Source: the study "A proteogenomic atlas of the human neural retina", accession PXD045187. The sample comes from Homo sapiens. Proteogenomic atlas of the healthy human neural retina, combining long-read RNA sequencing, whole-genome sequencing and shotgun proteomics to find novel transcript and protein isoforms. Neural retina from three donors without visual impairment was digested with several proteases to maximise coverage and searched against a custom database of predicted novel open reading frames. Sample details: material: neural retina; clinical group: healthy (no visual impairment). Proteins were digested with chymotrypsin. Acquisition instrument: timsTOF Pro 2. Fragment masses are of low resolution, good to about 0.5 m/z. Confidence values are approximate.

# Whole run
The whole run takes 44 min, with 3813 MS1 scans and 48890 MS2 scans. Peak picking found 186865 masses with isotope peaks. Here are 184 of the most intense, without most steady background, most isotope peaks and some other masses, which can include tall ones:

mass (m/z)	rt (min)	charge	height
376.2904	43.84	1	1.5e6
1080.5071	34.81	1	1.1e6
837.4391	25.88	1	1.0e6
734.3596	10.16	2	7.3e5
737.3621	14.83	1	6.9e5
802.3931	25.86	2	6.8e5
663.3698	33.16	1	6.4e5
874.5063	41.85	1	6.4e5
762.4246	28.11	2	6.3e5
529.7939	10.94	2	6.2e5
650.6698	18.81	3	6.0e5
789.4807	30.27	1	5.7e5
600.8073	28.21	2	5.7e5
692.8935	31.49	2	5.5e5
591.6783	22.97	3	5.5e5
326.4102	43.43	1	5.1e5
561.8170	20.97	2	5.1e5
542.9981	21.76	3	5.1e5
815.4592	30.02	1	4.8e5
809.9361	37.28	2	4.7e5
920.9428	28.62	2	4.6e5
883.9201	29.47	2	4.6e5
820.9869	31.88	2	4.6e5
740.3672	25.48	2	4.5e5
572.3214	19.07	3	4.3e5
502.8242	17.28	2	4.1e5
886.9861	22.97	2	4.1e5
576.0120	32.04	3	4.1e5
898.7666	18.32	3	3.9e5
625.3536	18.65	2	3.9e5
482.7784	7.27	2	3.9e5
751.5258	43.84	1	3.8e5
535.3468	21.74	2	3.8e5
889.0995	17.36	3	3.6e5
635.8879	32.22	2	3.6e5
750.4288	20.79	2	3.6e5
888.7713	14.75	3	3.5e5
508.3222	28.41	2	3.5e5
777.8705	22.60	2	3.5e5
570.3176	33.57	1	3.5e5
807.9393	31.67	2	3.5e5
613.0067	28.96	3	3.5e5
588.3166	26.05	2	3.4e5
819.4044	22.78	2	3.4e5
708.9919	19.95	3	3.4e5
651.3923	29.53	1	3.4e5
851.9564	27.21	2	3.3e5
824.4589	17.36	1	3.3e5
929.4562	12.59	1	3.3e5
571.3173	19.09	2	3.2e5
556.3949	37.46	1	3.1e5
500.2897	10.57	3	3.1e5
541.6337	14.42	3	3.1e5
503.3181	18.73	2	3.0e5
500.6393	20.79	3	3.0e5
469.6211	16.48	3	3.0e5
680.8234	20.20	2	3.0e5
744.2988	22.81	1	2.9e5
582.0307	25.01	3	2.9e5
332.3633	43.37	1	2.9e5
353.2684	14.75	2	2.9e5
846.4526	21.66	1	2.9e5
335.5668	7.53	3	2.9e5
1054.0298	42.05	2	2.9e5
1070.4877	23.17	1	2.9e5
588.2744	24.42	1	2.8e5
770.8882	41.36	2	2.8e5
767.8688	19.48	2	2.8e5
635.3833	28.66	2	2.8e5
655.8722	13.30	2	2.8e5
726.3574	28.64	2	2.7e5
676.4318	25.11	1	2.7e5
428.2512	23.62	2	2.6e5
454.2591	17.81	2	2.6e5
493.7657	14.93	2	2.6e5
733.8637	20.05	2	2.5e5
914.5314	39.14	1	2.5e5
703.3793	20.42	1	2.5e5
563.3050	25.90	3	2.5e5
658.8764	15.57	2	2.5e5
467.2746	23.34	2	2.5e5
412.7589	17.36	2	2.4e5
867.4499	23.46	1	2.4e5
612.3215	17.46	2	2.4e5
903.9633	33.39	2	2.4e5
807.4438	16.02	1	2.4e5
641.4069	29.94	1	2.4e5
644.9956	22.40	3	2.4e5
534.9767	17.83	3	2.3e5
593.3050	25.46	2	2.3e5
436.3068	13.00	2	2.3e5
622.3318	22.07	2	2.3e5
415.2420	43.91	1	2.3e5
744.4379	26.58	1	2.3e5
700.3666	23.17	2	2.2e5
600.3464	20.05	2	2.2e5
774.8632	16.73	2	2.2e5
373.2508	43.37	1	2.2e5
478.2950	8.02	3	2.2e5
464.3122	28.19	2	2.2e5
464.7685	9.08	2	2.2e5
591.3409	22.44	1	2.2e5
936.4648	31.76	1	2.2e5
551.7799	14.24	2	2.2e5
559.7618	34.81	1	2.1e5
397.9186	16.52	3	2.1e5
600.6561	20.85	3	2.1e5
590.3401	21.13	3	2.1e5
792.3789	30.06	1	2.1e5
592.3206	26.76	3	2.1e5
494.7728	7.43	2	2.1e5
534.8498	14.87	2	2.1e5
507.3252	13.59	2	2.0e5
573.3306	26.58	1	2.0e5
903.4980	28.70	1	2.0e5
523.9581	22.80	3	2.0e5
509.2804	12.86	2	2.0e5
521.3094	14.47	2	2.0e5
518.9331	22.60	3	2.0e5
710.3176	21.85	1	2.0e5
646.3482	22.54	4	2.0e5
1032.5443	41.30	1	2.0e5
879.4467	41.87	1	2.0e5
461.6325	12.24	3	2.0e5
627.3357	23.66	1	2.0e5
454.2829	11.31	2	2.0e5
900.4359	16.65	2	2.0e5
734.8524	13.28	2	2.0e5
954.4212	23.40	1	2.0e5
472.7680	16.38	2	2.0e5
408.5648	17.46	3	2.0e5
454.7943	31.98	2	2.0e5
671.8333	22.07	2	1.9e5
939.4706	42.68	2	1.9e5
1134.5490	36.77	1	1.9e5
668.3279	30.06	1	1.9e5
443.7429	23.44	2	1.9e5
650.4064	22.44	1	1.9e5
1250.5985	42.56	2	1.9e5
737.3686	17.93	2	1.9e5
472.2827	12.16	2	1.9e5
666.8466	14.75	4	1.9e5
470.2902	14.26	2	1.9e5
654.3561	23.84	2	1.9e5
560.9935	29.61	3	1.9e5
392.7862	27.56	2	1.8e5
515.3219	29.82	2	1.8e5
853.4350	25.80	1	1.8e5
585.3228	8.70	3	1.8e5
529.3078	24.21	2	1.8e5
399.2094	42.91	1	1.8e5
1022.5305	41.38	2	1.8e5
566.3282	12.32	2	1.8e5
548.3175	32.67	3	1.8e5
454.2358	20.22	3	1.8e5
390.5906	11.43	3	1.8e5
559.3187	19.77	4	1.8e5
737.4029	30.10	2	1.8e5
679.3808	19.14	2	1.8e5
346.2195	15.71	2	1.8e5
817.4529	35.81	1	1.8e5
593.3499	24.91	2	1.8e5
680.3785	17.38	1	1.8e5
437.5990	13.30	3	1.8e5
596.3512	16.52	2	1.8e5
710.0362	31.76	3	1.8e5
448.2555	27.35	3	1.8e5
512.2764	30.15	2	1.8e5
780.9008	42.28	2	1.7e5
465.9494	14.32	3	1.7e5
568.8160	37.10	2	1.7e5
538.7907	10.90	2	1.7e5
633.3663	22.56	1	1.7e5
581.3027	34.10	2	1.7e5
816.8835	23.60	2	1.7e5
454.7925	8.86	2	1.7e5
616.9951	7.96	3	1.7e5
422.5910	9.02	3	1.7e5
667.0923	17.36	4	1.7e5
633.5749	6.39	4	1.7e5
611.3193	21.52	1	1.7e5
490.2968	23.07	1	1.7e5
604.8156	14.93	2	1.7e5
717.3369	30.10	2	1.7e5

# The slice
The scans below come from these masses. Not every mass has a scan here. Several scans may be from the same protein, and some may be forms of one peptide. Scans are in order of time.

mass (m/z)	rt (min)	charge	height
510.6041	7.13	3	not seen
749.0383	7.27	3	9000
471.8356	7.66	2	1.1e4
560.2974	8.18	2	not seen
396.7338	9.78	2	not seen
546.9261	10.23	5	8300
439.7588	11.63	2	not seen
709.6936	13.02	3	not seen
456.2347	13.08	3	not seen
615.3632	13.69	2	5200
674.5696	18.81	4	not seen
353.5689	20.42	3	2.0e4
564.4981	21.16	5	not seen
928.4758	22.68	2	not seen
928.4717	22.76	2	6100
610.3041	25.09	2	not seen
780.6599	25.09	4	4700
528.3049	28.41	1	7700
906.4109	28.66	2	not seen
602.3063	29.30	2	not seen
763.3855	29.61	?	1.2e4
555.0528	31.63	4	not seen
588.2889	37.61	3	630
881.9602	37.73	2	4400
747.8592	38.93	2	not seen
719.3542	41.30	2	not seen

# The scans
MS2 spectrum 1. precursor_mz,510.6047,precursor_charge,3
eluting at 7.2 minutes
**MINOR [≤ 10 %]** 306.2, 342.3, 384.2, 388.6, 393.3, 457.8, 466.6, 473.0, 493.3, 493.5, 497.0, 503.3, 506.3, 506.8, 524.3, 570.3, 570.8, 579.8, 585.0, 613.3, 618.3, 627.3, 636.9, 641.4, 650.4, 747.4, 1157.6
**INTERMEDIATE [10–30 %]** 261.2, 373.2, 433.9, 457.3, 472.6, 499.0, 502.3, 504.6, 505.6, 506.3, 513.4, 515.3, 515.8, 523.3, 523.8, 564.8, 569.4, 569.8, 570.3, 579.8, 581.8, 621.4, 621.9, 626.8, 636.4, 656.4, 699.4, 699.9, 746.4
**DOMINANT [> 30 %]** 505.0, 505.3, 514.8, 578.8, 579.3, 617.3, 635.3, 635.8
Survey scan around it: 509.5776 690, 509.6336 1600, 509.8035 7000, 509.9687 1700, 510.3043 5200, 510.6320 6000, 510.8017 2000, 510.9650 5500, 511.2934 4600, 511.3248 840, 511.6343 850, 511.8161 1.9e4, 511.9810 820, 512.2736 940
ID: GRKLGGSQEDQIKN, probability 99%
Explained peaks: 261.2 y2, 342.3 b3, 457.3 b9^2, 502.3 y4, 505.0 precursor-H2O^3, 514.8 b10^2, 569.4 b6, 569.8 b11-H2O^2, 578.8 b11^2, 617.3 y5, 618.3 y5 13C, 635.3 b12^2, 656.4 b7, 699.4 b13^2, 746.4 y6, 747.4 y6 13C

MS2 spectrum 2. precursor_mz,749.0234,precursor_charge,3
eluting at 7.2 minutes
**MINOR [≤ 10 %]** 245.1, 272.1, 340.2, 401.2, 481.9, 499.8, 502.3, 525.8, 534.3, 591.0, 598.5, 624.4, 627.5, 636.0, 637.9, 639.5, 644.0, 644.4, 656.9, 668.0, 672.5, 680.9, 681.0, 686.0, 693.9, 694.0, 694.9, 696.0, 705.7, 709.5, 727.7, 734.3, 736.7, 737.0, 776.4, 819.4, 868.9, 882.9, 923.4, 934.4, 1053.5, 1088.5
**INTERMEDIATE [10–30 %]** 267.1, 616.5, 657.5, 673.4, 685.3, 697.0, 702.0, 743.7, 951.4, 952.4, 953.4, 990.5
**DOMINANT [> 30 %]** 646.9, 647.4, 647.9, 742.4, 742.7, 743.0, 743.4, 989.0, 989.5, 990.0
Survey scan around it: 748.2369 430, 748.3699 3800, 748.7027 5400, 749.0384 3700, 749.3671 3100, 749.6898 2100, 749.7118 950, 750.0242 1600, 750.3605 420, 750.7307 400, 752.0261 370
ID: DEILDFGYPQNSETGALKTF, probability 65%; or something else, probability 35%
Explained peaks: 245.1 b2, 267.1 y2, 340.2 b3-H2O, 534.3 y10^2, 598.5 y11^2, 646.9 y12^2 or b11^2, 743.0 precursor-H2O^3

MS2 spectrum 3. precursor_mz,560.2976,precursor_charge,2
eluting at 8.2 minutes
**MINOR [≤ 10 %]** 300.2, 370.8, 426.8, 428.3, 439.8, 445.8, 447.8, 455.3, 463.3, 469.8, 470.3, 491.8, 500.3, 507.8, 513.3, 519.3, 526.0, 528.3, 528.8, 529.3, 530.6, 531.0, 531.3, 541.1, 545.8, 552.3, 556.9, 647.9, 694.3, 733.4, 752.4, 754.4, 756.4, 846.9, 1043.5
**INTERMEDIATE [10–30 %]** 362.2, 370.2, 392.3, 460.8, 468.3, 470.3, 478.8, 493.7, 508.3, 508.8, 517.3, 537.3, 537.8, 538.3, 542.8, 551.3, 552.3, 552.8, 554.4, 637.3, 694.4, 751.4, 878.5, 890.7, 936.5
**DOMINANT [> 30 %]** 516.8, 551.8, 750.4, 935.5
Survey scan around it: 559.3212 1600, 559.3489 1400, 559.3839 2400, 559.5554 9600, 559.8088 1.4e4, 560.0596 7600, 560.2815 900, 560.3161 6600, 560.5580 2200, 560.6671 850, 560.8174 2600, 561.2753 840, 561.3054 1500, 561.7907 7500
ID: SPGKLRGNQY, probability 99%
Explained peaks: 370.2 b4, 439.8 y7^2, 455.3 a5, 463.3 y4-H2O, 468.3 y8^2, 516.8 y9^2, 551.3 precursor-H2O^2, 637.3 y5, 733.4 y6-NH3, 750.4 y6, 751.4 y6 13C, 878.5 y7, 935.5 y8, 936.5 y8 13C

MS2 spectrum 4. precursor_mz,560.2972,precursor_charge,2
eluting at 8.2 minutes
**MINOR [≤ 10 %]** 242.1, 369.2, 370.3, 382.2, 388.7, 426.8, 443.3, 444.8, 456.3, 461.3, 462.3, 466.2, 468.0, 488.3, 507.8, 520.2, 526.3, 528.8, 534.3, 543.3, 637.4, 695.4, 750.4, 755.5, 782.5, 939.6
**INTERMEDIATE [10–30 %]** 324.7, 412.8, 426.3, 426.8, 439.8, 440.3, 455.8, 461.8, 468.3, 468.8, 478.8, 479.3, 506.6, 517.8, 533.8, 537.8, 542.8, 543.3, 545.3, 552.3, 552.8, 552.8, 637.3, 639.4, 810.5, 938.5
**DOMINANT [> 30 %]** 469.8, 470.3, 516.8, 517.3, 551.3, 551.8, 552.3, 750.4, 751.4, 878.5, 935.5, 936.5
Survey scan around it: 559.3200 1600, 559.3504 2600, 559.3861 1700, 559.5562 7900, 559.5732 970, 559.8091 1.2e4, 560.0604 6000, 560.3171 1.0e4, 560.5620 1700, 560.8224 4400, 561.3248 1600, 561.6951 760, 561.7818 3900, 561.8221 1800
The same precursor as scan 3 and at about the same time. Shared peaks include that scan's b4, y5, y6, y7, y7^2, y8, y8^2 and y9^2.
ID: SPGKLRGNQY, probability 99%
Explained peaks: 242.1 b3, 370.3 b4, 439.8 y7^2, 466.2 b5-NH3, 468.3 y8^2, 469.8 b9^2, 516.8 y9^2, 551.3 precursor-H2O^2, 637.3 y5, 639.4 b6, 750.4 y6, 782.5 a8, 810.5 b8, 878.5 y7, 935.5 y8, 936.5 y8 13C, 938.5 b9, 939.6 b9 13C

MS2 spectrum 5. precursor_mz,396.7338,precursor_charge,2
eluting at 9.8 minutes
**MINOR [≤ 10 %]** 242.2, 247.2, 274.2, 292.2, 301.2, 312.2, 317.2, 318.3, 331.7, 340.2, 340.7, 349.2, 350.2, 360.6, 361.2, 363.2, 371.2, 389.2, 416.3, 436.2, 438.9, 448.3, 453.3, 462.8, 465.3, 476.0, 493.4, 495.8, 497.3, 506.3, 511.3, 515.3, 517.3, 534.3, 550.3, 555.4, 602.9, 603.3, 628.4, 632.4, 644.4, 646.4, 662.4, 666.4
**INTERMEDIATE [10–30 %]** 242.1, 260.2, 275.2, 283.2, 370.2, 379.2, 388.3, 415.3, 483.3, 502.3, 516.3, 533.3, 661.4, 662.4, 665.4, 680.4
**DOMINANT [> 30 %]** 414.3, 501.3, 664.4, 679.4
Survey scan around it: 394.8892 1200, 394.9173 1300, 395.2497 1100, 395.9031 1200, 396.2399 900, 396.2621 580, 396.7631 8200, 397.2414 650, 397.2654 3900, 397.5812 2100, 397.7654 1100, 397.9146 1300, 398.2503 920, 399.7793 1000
ID: KYSPGKL, probability 99%
Explained peaks: 242.1 y2-H2O or y5-H2O^2, 260.2 y2, 274.2 b2-H2O, 275.2 b2-NH3, 292.2 b2, 317.2 y3, 361.2 b3-H2O, 379.2 b3, 414.3 y4, 415.3 y4 13C, 448.3 a4, 483.3 y5-H2O, 501.3 y5, 502.3 y5 13C, 515.3 b5-H2O, 516.3 b5-NH3, 517.3 b5-NH3 13C, 533.3 b5, 534.3 b5 13C, 644.4 b6-NH3, 646.4 y6-H2O, 661.4 b6, 662.4 b6 13C, 664.4 y6, 665.4 y6 13C

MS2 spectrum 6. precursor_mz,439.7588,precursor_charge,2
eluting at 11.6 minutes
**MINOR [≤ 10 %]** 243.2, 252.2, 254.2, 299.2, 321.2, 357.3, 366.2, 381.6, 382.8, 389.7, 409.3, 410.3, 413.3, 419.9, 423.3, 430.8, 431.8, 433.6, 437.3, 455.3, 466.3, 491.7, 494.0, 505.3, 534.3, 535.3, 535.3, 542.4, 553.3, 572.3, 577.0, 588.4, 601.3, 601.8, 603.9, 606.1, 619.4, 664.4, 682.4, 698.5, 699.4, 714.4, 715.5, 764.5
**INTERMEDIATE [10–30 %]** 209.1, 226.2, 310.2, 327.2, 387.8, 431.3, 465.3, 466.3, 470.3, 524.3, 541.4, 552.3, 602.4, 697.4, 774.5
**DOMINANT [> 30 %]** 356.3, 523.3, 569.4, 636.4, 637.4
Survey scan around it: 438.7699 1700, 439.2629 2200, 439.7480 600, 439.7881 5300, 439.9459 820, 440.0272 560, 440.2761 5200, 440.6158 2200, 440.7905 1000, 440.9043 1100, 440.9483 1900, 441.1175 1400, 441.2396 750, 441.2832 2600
ID: NKLGGVKY, probability 99%
Explained peaks: 226.2 b2-NH3, 243.2 b2, 310.2 y2, 356.3 b3, 357.3 b3 13C, 382.8 y7^2, 409.3 y3, 413.3 b4, 466.3 y4, 470.3 b5, 505.3 y5-H2O, 523.3 y5, 541.4 a6, 552.3 b6-NH3, 553.3 b6-NH3 13C, 569.4 b6, 619.4 y6-NH3, 636.4 y6, 637.4 y6 13C, 697.4 b7, 698.5 b7 13C, 764.5 y7

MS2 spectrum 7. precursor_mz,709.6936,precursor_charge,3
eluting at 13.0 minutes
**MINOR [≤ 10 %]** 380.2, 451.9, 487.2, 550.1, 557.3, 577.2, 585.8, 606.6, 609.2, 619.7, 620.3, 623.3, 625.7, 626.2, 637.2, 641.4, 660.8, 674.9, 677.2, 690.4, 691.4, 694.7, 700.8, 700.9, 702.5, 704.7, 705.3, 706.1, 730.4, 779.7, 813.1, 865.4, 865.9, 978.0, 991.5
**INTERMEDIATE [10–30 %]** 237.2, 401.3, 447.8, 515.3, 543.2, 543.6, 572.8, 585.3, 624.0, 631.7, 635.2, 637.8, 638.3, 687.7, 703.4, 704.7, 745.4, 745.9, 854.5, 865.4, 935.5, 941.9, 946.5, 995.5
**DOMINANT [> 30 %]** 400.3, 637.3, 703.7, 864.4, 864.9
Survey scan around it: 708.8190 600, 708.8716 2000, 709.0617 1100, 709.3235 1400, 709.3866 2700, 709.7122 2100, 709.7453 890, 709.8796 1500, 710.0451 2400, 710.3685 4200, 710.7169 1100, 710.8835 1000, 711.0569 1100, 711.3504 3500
ID: HVANTDKKSYEPLEDPGVK, probability 99%
Explained peaks: 237.2 b2, 400.3 y4, 401.3 y4 13C, 447.8 b8^2, 515.3 y5, 572.8 b10^2, 620.3 b6-H2O, 637.3 b11^2, 703.7 precursor-H2O^3, 745.4 y13^2, 854.5 y8, 864.4 b15^2, 941.9 b17^2, 991.5 b18^2, 995.5 y18^2

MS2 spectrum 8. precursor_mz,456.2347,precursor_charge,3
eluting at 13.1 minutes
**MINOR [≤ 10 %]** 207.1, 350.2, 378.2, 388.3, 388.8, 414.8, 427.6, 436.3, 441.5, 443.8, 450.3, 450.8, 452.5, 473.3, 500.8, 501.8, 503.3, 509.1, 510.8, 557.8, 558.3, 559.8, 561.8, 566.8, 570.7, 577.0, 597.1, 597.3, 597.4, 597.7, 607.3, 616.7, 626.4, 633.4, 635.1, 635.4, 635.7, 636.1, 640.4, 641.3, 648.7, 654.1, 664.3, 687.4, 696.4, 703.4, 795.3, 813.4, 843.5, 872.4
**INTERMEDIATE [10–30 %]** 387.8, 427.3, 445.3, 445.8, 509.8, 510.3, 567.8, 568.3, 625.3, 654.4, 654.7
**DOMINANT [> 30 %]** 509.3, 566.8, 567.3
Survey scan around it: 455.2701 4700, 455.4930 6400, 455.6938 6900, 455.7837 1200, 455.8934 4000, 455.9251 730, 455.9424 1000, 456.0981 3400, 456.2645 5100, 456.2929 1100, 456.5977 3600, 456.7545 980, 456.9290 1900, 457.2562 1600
ID: SFDKDAMVARAR, probability 99%
Explained peaks: 207.1 a2, 350.2 b3, 387.8 y7^2, 427.3 y11^3, 445.3 y8^2, 473.3 y4, 509.3 y9^2, 566.8 y10^2, 597.1 b11^2, 640.4 y11^2, 664.3 b6, 703.4 y6, 795.3 b7

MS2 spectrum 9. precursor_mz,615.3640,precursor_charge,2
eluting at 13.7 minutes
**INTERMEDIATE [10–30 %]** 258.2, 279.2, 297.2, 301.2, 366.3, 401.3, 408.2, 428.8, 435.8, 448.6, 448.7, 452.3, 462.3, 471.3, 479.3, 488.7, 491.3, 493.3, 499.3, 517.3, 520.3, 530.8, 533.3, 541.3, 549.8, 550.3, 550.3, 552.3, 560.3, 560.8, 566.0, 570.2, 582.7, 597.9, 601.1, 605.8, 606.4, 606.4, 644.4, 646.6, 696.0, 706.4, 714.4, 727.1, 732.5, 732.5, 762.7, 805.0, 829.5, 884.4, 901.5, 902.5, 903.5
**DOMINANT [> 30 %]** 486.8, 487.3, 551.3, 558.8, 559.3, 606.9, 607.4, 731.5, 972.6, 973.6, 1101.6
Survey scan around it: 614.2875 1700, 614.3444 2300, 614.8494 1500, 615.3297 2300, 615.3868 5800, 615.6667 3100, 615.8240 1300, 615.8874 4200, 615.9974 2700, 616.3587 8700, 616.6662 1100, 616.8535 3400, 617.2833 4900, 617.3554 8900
ID: KEAGISKDRIL, probability 99%
Explained peaks: 258.2 b2, 301.2 a3, 366.3 y6^2, 401.3 y3, 471.3 a5, 486.8 y9^2, 499.3 b5, 551.3 y10^2, 606.4 precursor-H2O^2, 644.4 y5, 714.4 b7, 731.5 y6, 732.5 y6 13C, 829.5 b8, 901.5 y8, 902.5 y8 13C, 972.6 y9, 973.6 y9 13C, 1101.6 y10

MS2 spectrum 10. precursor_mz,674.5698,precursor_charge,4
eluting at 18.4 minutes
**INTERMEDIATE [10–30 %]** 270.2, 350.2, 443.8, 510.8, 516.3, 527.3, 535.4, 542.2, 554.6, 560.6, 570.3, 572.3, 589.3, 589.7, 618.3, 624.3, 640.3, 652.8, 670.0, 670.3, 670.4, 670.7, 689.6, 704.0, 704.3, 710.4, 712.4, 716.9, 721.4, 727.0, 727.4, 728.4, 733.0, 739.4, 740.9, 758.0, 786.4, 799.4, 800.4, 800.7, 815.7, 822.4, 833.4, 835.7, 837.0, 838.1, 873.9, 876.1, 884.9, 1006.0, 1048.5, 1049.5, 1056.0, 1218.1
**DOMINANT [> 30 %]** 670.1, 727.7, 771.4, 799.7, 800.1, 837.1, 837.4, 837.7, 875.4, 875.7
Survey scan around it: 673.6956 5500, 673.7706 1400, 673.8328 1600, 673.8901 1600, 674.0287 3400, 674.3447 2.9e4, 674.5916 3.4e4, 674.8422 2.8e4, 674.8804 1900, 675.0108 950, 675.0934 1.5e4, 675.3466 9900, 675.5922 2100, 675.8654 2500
ID: unidentified

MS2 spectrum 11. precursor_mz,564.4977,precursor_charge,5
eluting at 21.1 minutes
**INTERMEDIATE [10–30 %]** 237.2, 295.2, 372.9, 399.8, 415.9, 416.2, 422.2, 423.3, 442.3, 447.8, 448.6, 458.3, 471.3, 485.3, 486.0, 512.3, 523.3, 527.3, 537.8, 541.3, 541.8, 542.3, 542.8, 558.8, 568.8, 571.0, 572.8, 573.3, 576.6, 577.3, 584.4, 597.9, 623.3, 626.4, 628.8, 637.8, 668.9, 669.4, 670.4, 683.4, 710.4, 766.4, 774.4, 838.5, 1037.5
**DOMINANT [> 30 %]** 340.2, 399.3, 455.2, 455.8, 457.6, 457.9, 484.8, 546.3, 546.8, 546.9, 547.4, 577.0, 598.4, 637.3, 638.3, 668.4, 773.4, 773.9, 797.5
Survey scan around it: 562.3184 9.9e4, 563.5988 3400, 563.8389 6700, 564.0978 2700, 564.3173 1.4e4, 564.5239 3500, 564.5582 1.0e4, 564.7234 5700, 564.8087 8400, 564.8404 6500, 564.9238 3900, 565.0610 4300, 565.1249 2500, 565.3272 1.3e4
Against scan 7, the neutral mass is about 691.39 Da heavier. Shared peaks include that scan's b2, b8^2, b10^2 and b11^2.
ID: HVANTDKKSYEPLEDPGVKSVTKIY, probability 99%
Explained peaks: 237.2 b2, 295.2 y2, 422.2 b4, 423.3 y3, 447.8 b8^2, 457.6 b12^3, 523.3 b5, 546.3 y10^2, 572.8 b10^2, 577.0 b15^3, 623.3 y5, 637.3 b11^2, 668.4 y12^2, 710.4 y6, 766.4 b7, 773.4 y14^2, 838.5 y7

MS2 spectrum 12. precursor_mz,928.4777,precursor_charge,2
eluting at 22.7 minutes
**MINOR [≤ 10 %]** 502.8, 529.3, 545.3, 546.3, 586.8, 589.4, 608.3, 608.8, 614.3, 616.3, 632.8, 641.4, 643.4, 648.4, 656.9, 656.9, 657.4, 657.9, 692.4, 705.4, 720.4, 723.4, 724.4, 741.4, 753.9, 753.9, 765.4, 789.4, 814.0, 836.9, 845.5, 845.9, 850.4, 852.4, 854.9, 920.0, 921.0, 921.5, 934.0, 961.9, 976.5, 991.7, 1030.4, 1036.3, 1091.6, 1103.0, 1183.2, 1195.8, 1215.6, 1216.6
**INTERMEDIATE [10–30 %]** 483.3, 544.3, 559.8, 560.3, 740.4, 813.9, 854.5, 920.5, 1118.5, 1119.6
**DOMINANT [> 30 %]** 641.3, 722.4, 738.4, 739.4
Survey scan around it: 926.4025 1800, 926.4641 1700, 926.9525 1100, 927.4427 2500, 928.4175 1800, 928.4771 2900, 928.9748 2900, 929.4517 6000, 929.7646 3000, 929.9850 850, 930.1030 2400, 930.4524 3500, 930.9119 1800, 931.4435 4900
ID: ASAPRPAAPANNPPPPSLM, probability 99%
Explained peaks: 483.3 b5, 544.3 y5, 545.3 y5 13C, 559.8 b12^2, 608.3 b13^2, 641.3 y6, 705.4 b8-NH3, 720.4 y7-H2O, 722.4 b8, 723.4 b8 13C, 738.4 y7, 739.4 y7 13C, 765.4 y15^2, 813.9 y16^2, 852.4 y8, 1118.5 b12, 1215.6 b13

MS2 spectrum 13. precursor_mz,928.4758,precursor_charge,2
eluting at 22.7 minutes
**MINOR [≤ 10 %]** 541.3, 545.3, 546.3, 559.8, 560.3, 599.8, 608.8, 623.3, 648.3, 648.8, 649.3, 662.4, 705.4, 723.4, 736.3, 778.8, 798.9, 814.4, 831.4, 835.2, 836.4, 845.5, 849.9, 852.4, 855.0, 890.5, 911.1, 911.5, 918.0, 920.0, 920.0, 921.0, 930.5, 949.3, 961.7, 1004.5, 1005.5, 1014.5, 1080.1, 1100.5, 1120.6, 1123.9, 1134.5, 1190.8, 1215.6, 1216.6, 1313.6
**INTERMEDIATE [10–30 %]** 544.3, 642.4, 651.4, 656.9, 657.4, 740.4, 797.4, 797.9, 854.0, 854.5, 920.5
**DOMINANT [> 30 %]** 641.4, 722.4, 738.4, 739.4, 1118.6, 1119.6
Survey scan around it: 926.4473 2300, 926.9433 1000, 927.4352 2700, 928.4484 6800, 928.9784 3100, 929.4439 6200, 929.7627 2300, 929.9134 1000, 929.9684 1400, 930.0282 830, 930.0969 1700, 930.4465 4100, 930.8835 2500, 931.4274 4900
The same precursor as scan 12 and at about the same time. Shared peaks include that scan's b8, b12, b12^2, b13, y5, y6, y7 and y8.
ID: ASAPRPAAPANNPPPPSLM, probability 99%
Explained peaks: 544.3 y5, 545.3 y5 13C, 559.8 b12^2, 641.4 y6, 642.4 y6 13C, 651.4 b7, 656.9 b14^2, 705.4 b8-NH3, 722.4 b8, 723.4 b8 13C, 738.4 y7, 739.4 y7 13C, 797.4 b17^2, 852.4 y8, 854.0 b18^2, 890.5 b10, 920.5 precursor-NH3^2, 1004.5 b11, 1005.5 b11 13C, 1100.5 b12-H2O, 1118.6 b12, 1134.5 y11, 1215.6 b13, 1216.6 b13 13C

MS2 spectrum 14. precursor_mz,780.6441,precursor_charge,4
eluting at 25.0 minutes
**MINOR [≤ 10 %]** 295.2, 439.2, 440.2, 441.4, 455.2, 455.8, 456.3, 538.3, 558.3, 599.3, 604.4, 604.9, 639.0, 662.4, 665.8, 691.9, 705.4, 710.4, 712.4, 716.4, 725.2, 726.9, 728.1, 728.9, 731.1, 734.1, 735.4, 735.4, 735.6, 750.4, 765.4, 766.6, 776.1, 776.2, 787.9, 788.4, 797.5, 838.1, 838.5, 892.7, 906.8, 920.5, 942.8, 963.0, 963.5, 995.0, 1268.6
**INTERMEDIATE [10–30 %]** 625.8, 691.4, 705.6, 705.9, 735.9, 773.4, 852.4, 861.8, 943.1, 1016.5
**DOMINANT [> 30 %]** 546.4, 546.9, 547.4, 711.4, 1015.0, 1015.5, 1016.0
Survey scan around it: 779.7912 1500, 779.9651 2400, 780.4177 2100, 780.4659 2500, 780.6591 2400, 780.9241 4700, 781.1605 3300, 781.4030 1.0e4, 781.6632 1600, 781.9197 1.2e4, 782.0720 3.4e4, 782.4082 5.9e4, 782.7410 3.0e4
Compared with scan 11, this peptide measures about 301.10 Da heavier. The peaks in common include that scan's y2, y6, y7, y10^2 and y14^2. Moved by the same mass, divided by the ion's charge: that scan's b2 to 538.3 (b4 here), b11^2 to 787.9 (b13^2 here).
ID: DWHVANTDKKSYEPLEDPGVKSVTKIY, probability 99%
Explained peaks: 295.2 y2, 439.2 b3, 538.3 b4, 546.4 y10^2, 705.4 b6-H2O, 710.4 y6, 725.2 y13^2, 773.4 y14^2, 787.9 b13^2, 838.5 y7, 861.8 y23^3, 920.5 y8-NH3, 942.8 b25^3, 963.0 y17^2, 1015.5 b17^2

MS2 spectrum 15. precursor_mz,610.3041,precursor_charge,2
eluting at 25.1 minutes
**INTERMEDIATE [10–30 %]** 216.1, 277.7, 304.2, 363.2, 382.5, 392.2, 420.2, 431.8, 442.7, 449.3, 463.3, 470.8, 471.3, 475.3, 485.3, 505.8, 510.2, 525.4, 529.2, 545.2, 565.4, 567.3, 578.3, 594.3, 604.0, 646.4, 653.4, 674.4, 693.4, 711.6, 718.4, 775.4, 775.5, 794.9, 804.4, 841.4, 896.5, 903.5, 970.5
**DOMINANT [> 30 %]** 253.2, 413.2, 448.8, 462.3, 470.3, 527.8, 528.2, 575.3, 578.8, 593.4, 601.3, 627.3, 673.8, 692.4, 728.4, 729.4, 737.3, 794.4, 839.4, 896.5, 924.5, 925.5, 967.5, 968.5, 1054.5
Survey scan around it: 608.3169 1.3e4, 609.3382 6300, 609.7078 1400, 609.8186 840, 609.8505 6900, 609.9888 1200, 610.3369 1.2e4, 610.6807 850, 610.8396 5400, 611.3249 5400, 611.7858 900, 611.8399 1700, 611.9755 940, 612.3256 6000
ID: SYKTIVM[Oxidation]GASF, probability 99%
Explained peaks: 253.2 y2, 363.2 y4-H2O, 420.2 b7^2, 448.8 b8^2, 462.3 b4-H2O, 485.3 y9^2, 510.2 y5-H2O, 527.8 b10^2, 528.2 y5, 529.2 y5 13C, 565.4 a5, 575.3 b5-H2O, 593.4 b5, 594.3 b5 13C, 601.3 precursor-H2O^2, 627.3 y6, 674.4 b6-H2O, 692.4 b6, 693.4 b6 13C, 839.4 b7, 841.4 y8, 896.5 b8, 967.5 b9, 968.5 b9 13C, 1054.5 b10

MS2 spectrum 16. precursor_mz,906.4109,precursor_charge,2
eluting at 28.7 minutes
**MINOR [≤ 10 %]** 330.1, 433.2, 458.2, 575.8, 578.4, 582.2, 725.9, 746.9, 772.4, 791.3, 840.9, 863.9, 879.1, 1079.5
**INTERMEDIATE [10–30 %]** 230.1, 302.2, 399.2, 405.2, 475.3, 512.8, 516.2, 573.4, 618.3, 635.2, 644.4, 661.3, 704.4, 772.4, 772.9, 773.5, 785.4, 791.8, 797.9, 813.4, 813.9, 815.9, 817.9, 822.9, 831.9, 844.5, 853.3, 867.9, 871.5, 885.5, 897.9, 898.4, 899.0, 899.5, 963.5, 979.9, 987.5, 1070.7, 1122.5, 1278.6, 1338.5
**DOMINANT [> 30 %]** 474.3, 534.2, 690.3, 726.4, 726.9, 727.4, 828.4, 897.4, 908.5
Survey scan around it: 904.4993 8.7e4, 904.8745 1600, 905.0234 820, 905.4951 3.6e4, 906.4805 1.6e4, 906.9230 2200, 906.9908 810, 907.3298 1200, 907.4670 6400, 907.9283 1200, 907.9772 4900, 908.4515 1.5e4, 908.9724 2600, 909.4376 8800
ID: SVDMTC[Carbamidomethyl]GGC[Carbamidomethyl]AEAVSRVL, probability 90%
Explained peaks: 302.2 b3, 405.2 a4, 433.2 b4, 474.3 y4, 475.3 y4 13C, 516.2 b5-H2O, 534.2 b5, 573.4 y5, 644.4 y6, 690.3 y13^2, 773.5 y7, 813.4 y15^2, 844.5 y8, 897.4 precursor-H2O^2, 987.5 y9-NH3, 1278.6 y12, 1338.5 b13

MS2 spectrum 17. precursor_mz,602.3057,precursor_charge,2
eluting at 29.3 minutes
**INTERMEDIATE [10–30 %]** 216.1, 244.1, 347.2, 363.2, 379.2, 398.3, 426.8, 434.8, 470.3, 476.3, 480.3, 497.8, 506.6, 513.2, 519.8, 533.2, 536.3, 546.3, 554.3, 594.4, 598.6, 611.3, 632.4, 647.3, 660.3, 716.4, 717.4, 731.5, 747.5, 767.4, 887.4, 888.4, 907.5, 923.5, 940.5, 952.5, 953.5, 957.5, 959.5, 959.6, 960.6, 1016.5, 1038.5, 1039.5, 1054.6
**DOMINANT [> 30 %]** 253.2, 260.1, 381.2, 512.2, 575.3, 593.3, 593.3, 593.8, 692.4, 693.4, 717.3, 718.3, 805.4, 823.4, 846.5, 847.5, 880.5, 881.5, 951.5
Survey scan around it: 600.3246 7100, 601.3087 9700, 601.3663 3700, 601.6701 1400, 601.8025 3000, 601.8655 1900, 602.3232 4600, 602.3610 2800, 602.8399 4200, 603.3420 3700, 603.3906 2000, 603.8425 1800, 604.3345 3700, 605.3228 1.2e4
Against scan 15, this peptide measures about 16.00 Da lighter. Recurring here: scan 15's b6 and y2. Shifted by that mass: scan 15's b7 to 823.4, b8 to 880.5, b9 to 951.5, b10 to 1038.5, y5 to 512.2.
ID: SYKTIVMGASF, probability 99%
Explained peaks: 253.2 y2, 363.2 y4-H2O, 379.2 b3, 381.2 y4, 480.3 b4, 512.2 y5, 513.2 y5 13C, 575.3 b5-H2O, 611.3 y6, 692.4 b6, 693.4 b6 13C, 805.4 b7-H2O, 823.4 b7, 880.5 b8, 923.5 a9, 951.5 b9, 952.5 b9 13C, 953.5 y9, 1038.5 b10

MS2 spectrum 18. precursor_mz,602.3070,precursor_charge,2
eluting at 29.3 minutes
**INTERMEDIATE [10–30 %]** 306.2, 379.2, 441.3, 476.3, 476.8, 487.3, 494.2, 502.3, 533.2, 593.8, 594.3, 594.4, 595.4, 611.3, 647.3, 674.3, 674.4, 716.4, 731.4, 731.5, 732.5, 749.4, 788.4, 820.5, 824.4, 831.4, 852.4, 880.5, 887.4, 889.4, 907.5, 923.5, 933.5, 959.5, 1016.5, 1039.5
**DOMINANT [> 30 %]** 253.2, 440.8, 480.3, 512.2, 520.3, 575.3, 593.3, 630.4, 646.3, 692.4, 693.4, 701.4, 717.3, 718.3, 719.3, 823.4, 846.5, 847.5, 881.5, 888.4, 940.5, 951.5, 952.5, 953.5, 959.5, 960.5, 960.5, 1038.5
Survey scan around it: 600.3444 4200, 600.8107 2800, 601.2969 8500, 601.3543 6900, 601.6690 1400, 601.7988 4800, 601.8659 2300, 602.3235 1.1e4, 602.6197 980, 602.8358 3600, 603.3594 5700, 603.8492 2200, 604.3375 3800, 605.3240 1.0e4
Same precursor as scan 17 and at about the same time. Shared peaks include scan 17's b7, b8, b9, b10, y2, y5, y6 and y9.
ID: SYKTIVMGASF, probability 99%
Explained peaks: 253.2 y2, 306.2 y3-H2O, 379.2 b3, 440.8 b8^2, 476.3 b9^2, 480.3 b4, 494.2 y5-H2O, 512.2 y5, 575.3 b5-H2O, 611.3 y6, 674.4 b6-H2O, 692.4 b6, 693.4 b6 13C, 823.4 b7, 824.4 b7 13C, 852.4 a8, 880.5 b8, 923.5 a9, 933.5 b9-H2O, 951.5 b9, 952.5 b9 13C, 953.5 y9, 1038.5 b10, 1039.5 b10 13C

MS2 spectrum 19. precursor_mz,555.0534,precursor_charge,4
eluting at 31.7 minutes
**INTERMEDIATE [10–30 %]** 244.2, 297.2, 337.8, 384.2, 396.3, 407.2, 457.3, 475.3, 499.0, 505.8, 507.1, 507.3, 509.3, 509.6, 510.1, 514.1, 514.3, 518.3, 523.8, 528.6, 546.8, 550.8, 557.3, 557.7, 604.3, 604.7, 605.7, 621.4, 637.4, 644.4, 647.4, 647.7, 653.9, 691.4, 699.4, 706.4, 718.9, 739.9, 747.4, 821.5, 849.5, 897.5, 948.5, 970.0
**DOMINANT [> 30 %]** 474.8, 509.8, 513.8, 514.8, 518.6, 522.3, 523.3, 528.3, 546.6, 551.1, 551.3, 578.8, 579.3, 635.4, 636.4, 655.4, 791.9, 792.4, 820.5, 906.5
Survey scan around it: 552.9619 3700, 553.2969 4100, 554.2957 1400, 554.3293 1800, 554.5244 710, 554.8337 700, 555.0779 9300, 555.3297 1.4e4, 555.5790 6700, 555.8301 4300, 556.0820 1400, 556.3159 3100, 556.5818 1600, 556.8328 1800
Against scan 1, this peptide measures about 687.39 Da heavier. The peaks in common include scan 1's b9^2, b10^2, b11^2 and b13^2. Moved by the same mass: scan 1's y2 to 948.5 (y8 here).
ID: GRKLGGSQEDQIKNAIDKLF, probability 99%
Explained peaks: 407.2 y3, 457.3 b9^2, 474.8 y8^2, 514.8 b10^2, 522.3 y4, 528.3 b15^3, 578.8 b11^2, 635.4 y5, 699.4 b13^2, 706.4 y6, 791.9 b15^2, 820.5 y7, 821.5 y7 13C, 906.5 b17^2, 948.5 y8, 970.0 b18^2

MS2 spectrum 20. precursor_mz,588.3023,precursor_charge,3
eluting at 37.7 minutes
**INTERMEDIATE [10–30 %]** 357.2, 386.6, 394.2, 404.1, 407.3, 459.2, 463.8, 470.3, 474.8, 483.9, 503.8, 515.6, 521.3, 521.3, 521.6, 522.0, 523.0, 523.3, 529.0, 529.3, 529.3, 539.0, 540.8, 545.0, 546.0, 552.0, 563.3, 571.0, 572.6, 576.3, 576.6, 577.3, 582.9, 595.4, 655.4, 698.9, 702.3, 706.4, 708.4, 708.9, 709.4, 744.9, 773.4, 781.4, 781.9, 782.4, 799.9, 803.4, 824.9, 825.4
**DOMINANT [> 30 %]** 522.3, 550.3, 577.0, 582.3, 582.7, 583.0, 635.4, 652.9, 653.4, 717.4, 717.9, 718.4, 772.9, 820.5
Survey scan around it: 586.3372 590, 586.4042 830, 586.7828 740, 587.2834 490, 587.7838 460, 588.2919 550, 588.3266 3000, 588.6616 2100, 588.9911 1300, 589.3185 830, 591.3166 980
Against scan 19, the neutral mass is about 454.30 Da lighter. The peaks in common include scan 19's y3, y4, y5, y6, y7 and y8^2.
ID: GGSQEDQIKNAIDKLF, probability 99%
Explained peaks: 407.3 y3, 459.2 b5, 474.8 y8^2, 522.3 y4, 529.3 b10^2, 550.3 y14^3, 582.7 precursor-H2O^3, 595.4 y10^2, 635.4 y5, 652.9 y11^2, 702.3 b7, 706.4 y6, 717.4 y12^2, 781.4 y13^2, 820.5 y7, 824.9 y14^2

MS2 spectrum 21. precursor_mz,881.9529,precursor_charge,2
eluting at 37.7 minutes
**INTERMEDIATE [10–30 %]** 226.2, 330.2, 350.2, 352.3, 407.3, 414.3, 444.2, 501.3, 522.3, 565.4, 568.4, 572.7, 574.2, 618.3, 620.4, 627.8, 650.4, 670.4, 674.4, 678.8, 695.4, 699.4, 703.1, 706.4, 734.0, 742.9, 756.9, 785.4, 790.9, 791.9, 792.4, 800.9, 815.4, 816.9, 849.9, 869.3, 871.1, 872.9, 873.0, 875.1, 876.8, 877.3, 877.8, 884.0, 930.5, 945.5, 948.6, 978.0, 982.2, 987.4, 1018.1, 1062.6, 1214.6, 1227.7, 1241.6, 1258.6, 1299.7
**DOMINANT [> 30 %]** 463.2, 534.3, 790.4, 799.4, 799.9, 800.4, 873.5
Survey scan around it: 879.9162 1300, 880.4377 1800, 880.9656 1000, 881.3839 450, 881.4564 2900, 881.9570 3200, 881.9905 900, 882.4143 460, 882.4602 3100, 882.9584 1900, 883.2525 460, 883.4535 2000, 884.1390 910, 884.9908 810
The same neutral mass as scan 20, in a different charge state and at about the same time. The peaks in common include that scan's y3, y4 and y6.
ID: GGSQEDQIKNAIDKLF, probability 99%
Explained peaks: 330.2 b4, 407.3 y3, 463.2 b9-H2O^2, 522.3 y4, 574.2 b6, 674.4 a7, 706.4 y6, 790.4 b15-H2O^2, 799.4 b15^2, 815.4 b8, 873.0 precursor-H2O^2, 930.5 y8-H2O, 948.6 y8, 1241.6 b12

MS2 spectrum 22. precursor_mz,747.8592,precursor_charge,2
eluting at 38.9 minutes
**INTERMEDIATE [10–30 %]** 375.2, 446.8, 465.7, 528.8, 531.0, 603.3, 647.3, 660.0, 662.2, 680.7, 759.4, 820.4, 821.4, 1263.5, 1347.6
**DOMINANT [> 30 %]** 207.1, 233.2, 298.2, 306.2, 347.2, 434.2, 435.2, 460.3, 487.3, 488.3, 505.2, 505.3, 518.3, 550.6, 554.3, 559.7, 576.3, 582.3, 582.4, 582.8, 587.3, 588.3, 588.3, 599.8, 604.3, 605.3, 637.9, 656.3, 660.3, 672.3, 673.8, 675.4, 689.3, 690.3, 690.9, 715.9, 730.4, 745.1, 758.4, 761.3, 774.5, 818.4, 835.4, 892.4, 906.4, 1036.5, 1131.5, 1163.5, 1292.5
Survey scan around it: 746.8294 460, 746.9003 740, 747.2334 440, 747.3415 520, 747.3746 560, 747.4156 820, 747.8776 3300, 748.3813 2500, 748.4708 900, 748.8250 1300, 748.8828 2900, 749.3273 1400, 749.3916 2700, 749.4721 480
ID: SFAQAVAC[Carbamidomethyl]AEAGVTL, probability 90%
Explained peaks: 207.1 a2, 233.2 y2, 306.2 b3, 434.2 b4, 460.3 y5, 487.3 b5-H2O, 488.3 b5-NH3, 505.3 b5, 587.3 b6-NH3, 604.3 b6, 605.3 b6 13C, 647.3 a7, 660.3 y7, 675.4 b7, 820.4 y8, 835.4 b8, 906.4 b9, 1163.5 b12

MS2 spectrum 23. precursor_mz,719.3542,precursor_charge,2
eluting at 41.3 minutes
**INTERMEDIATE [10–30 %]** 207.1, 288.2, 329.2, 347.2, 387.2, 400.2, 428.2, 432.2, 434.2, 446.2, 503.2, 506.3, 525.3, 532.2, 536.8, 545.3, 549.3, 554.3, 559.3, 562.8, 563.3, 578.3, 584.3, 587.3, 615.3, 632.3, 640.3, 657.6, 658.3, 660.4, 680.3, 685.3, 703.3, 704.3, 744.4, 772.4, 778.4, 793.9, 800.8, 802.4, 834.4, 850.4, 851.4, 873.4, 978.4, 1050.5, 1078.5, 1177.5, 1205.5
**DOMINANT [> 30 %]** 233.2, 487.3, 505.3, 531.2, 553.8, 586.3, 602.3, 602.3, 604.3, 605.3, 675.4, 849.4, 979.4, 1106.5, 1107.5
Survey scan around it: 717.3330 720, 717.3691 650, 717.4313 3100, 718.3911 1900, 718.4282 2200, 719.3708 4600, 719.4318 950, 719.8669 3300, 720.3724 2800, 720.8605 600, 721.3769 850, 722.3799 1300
Compared with scan 22, the neutral mass is about 57.01 Da lighter. The peaks in common include scan 22's b4, b5, b6, b7, y2 and y7. Moved by the same mass: scan 22's b8 to 778.4, b9 to 849.4, b12 to 1106.5.
ID: SFAQAVACAEAGVTL, probability 99%
Explained peaks: 207.1 a2, 233.2 y2, 288.2 b3-H2O, 434.2 b4, 487.3 b5-H2O, 505.3 b5, 506.3 b5 13C, 586.3 b6-H2O, 604.3 b6, 605.3 b6 13C, 658.3 b7-NH3, 660.4 y7, 675.4 b7, 778.4 b8, 834.4 y9, 849.4 b9, 978.4 b10, 1078.5 a12, 1106.5 b12, 1107.5 b12 13C, 1177.5 a13, 1205.5 b13

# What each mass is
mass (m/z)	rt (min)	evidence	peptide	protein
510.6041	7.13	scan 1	GRKLGGSQEDQIKN	TALDO1
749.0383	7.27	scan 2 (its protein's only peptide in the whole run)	DEILDFGYPQNSETGALKTF (uncertain)	AP2M1, if the peptide is right (rests on one peptide)
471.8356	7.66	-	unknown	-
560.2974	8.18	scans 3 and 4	SPGKLRGNQY	MXRA7
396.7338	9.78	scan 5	KYSPGKL	MXRA7
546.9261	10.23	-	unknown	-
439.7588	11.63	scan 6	NKLGGVKY	ATOX1
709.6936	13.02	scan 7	HVANTDKKSYEPLEDPGVK	TALDO1
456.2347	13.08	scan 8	SFDKDAMVARAR	TALDO1
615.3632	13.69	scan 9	KEAGISKDRIL	TALDO1
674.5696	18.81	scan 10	unknown	-
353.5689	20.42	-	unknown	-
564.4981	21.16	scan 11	HVANTDKKSYEPLEDPGVKSVTKIY	TALDO1
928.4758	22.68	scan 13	ASAPRPAAPANNPPPPSLM	SF1
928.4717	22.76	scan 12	ASAPRPAAPANNPPPPSLM	SF1
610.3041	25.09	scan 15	SYKTIVM[Oxidation]GASF	TALDO1
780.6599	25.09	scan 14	DWHVANTDKKSYEPLEDPGVKSVTKIY	TALDO1
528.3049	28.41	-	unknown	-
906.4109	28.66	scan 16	SVDMTC[Carbamidomethyl]GGC[Carbamidomethyl]AEAVSRVL	ATOX1
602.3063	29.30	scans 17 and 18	SYKTIVMGASF	TALDO1
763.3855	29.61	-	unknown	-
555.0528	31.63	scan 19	GRKLGGSQEDQIKNAIDKLF	TALDO1
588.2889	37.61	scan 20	GGSQEDQIKNAIDKLF	TALDO1
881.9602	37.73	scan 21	GGSQEDQIKNAIDKLF	TALDO1
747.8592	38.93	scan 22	SFAQAVAC[Carbamidomethyl]AEAGVTL	TALDO1
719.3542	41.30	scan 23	SFAQAVACAEAGVTL	TALDO1

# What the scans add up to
- Scans 1, 7, 8, 9, 11, 14, 15, 17, 18, 19, 20, 21, 22 and 23: 10 peptides of Transaldolase (TALDO1, P37837). These scans cover residues 69-88, 112-123, 130-140, 171-185, 195-221 and 228-238 of its 337 residues.
- Scans 3, 4 and 5: 2 peptides of Matrix-remodeling-associated protein 7 (MXRA7, P84157). These scans cover residues 142-153 of its 204 residues.
- Scans 6 and 16: 2 peptides of Copper transport protein ATOX1 (ATOX1, O00244). These scans cover residues 7-31 of its 68 residues.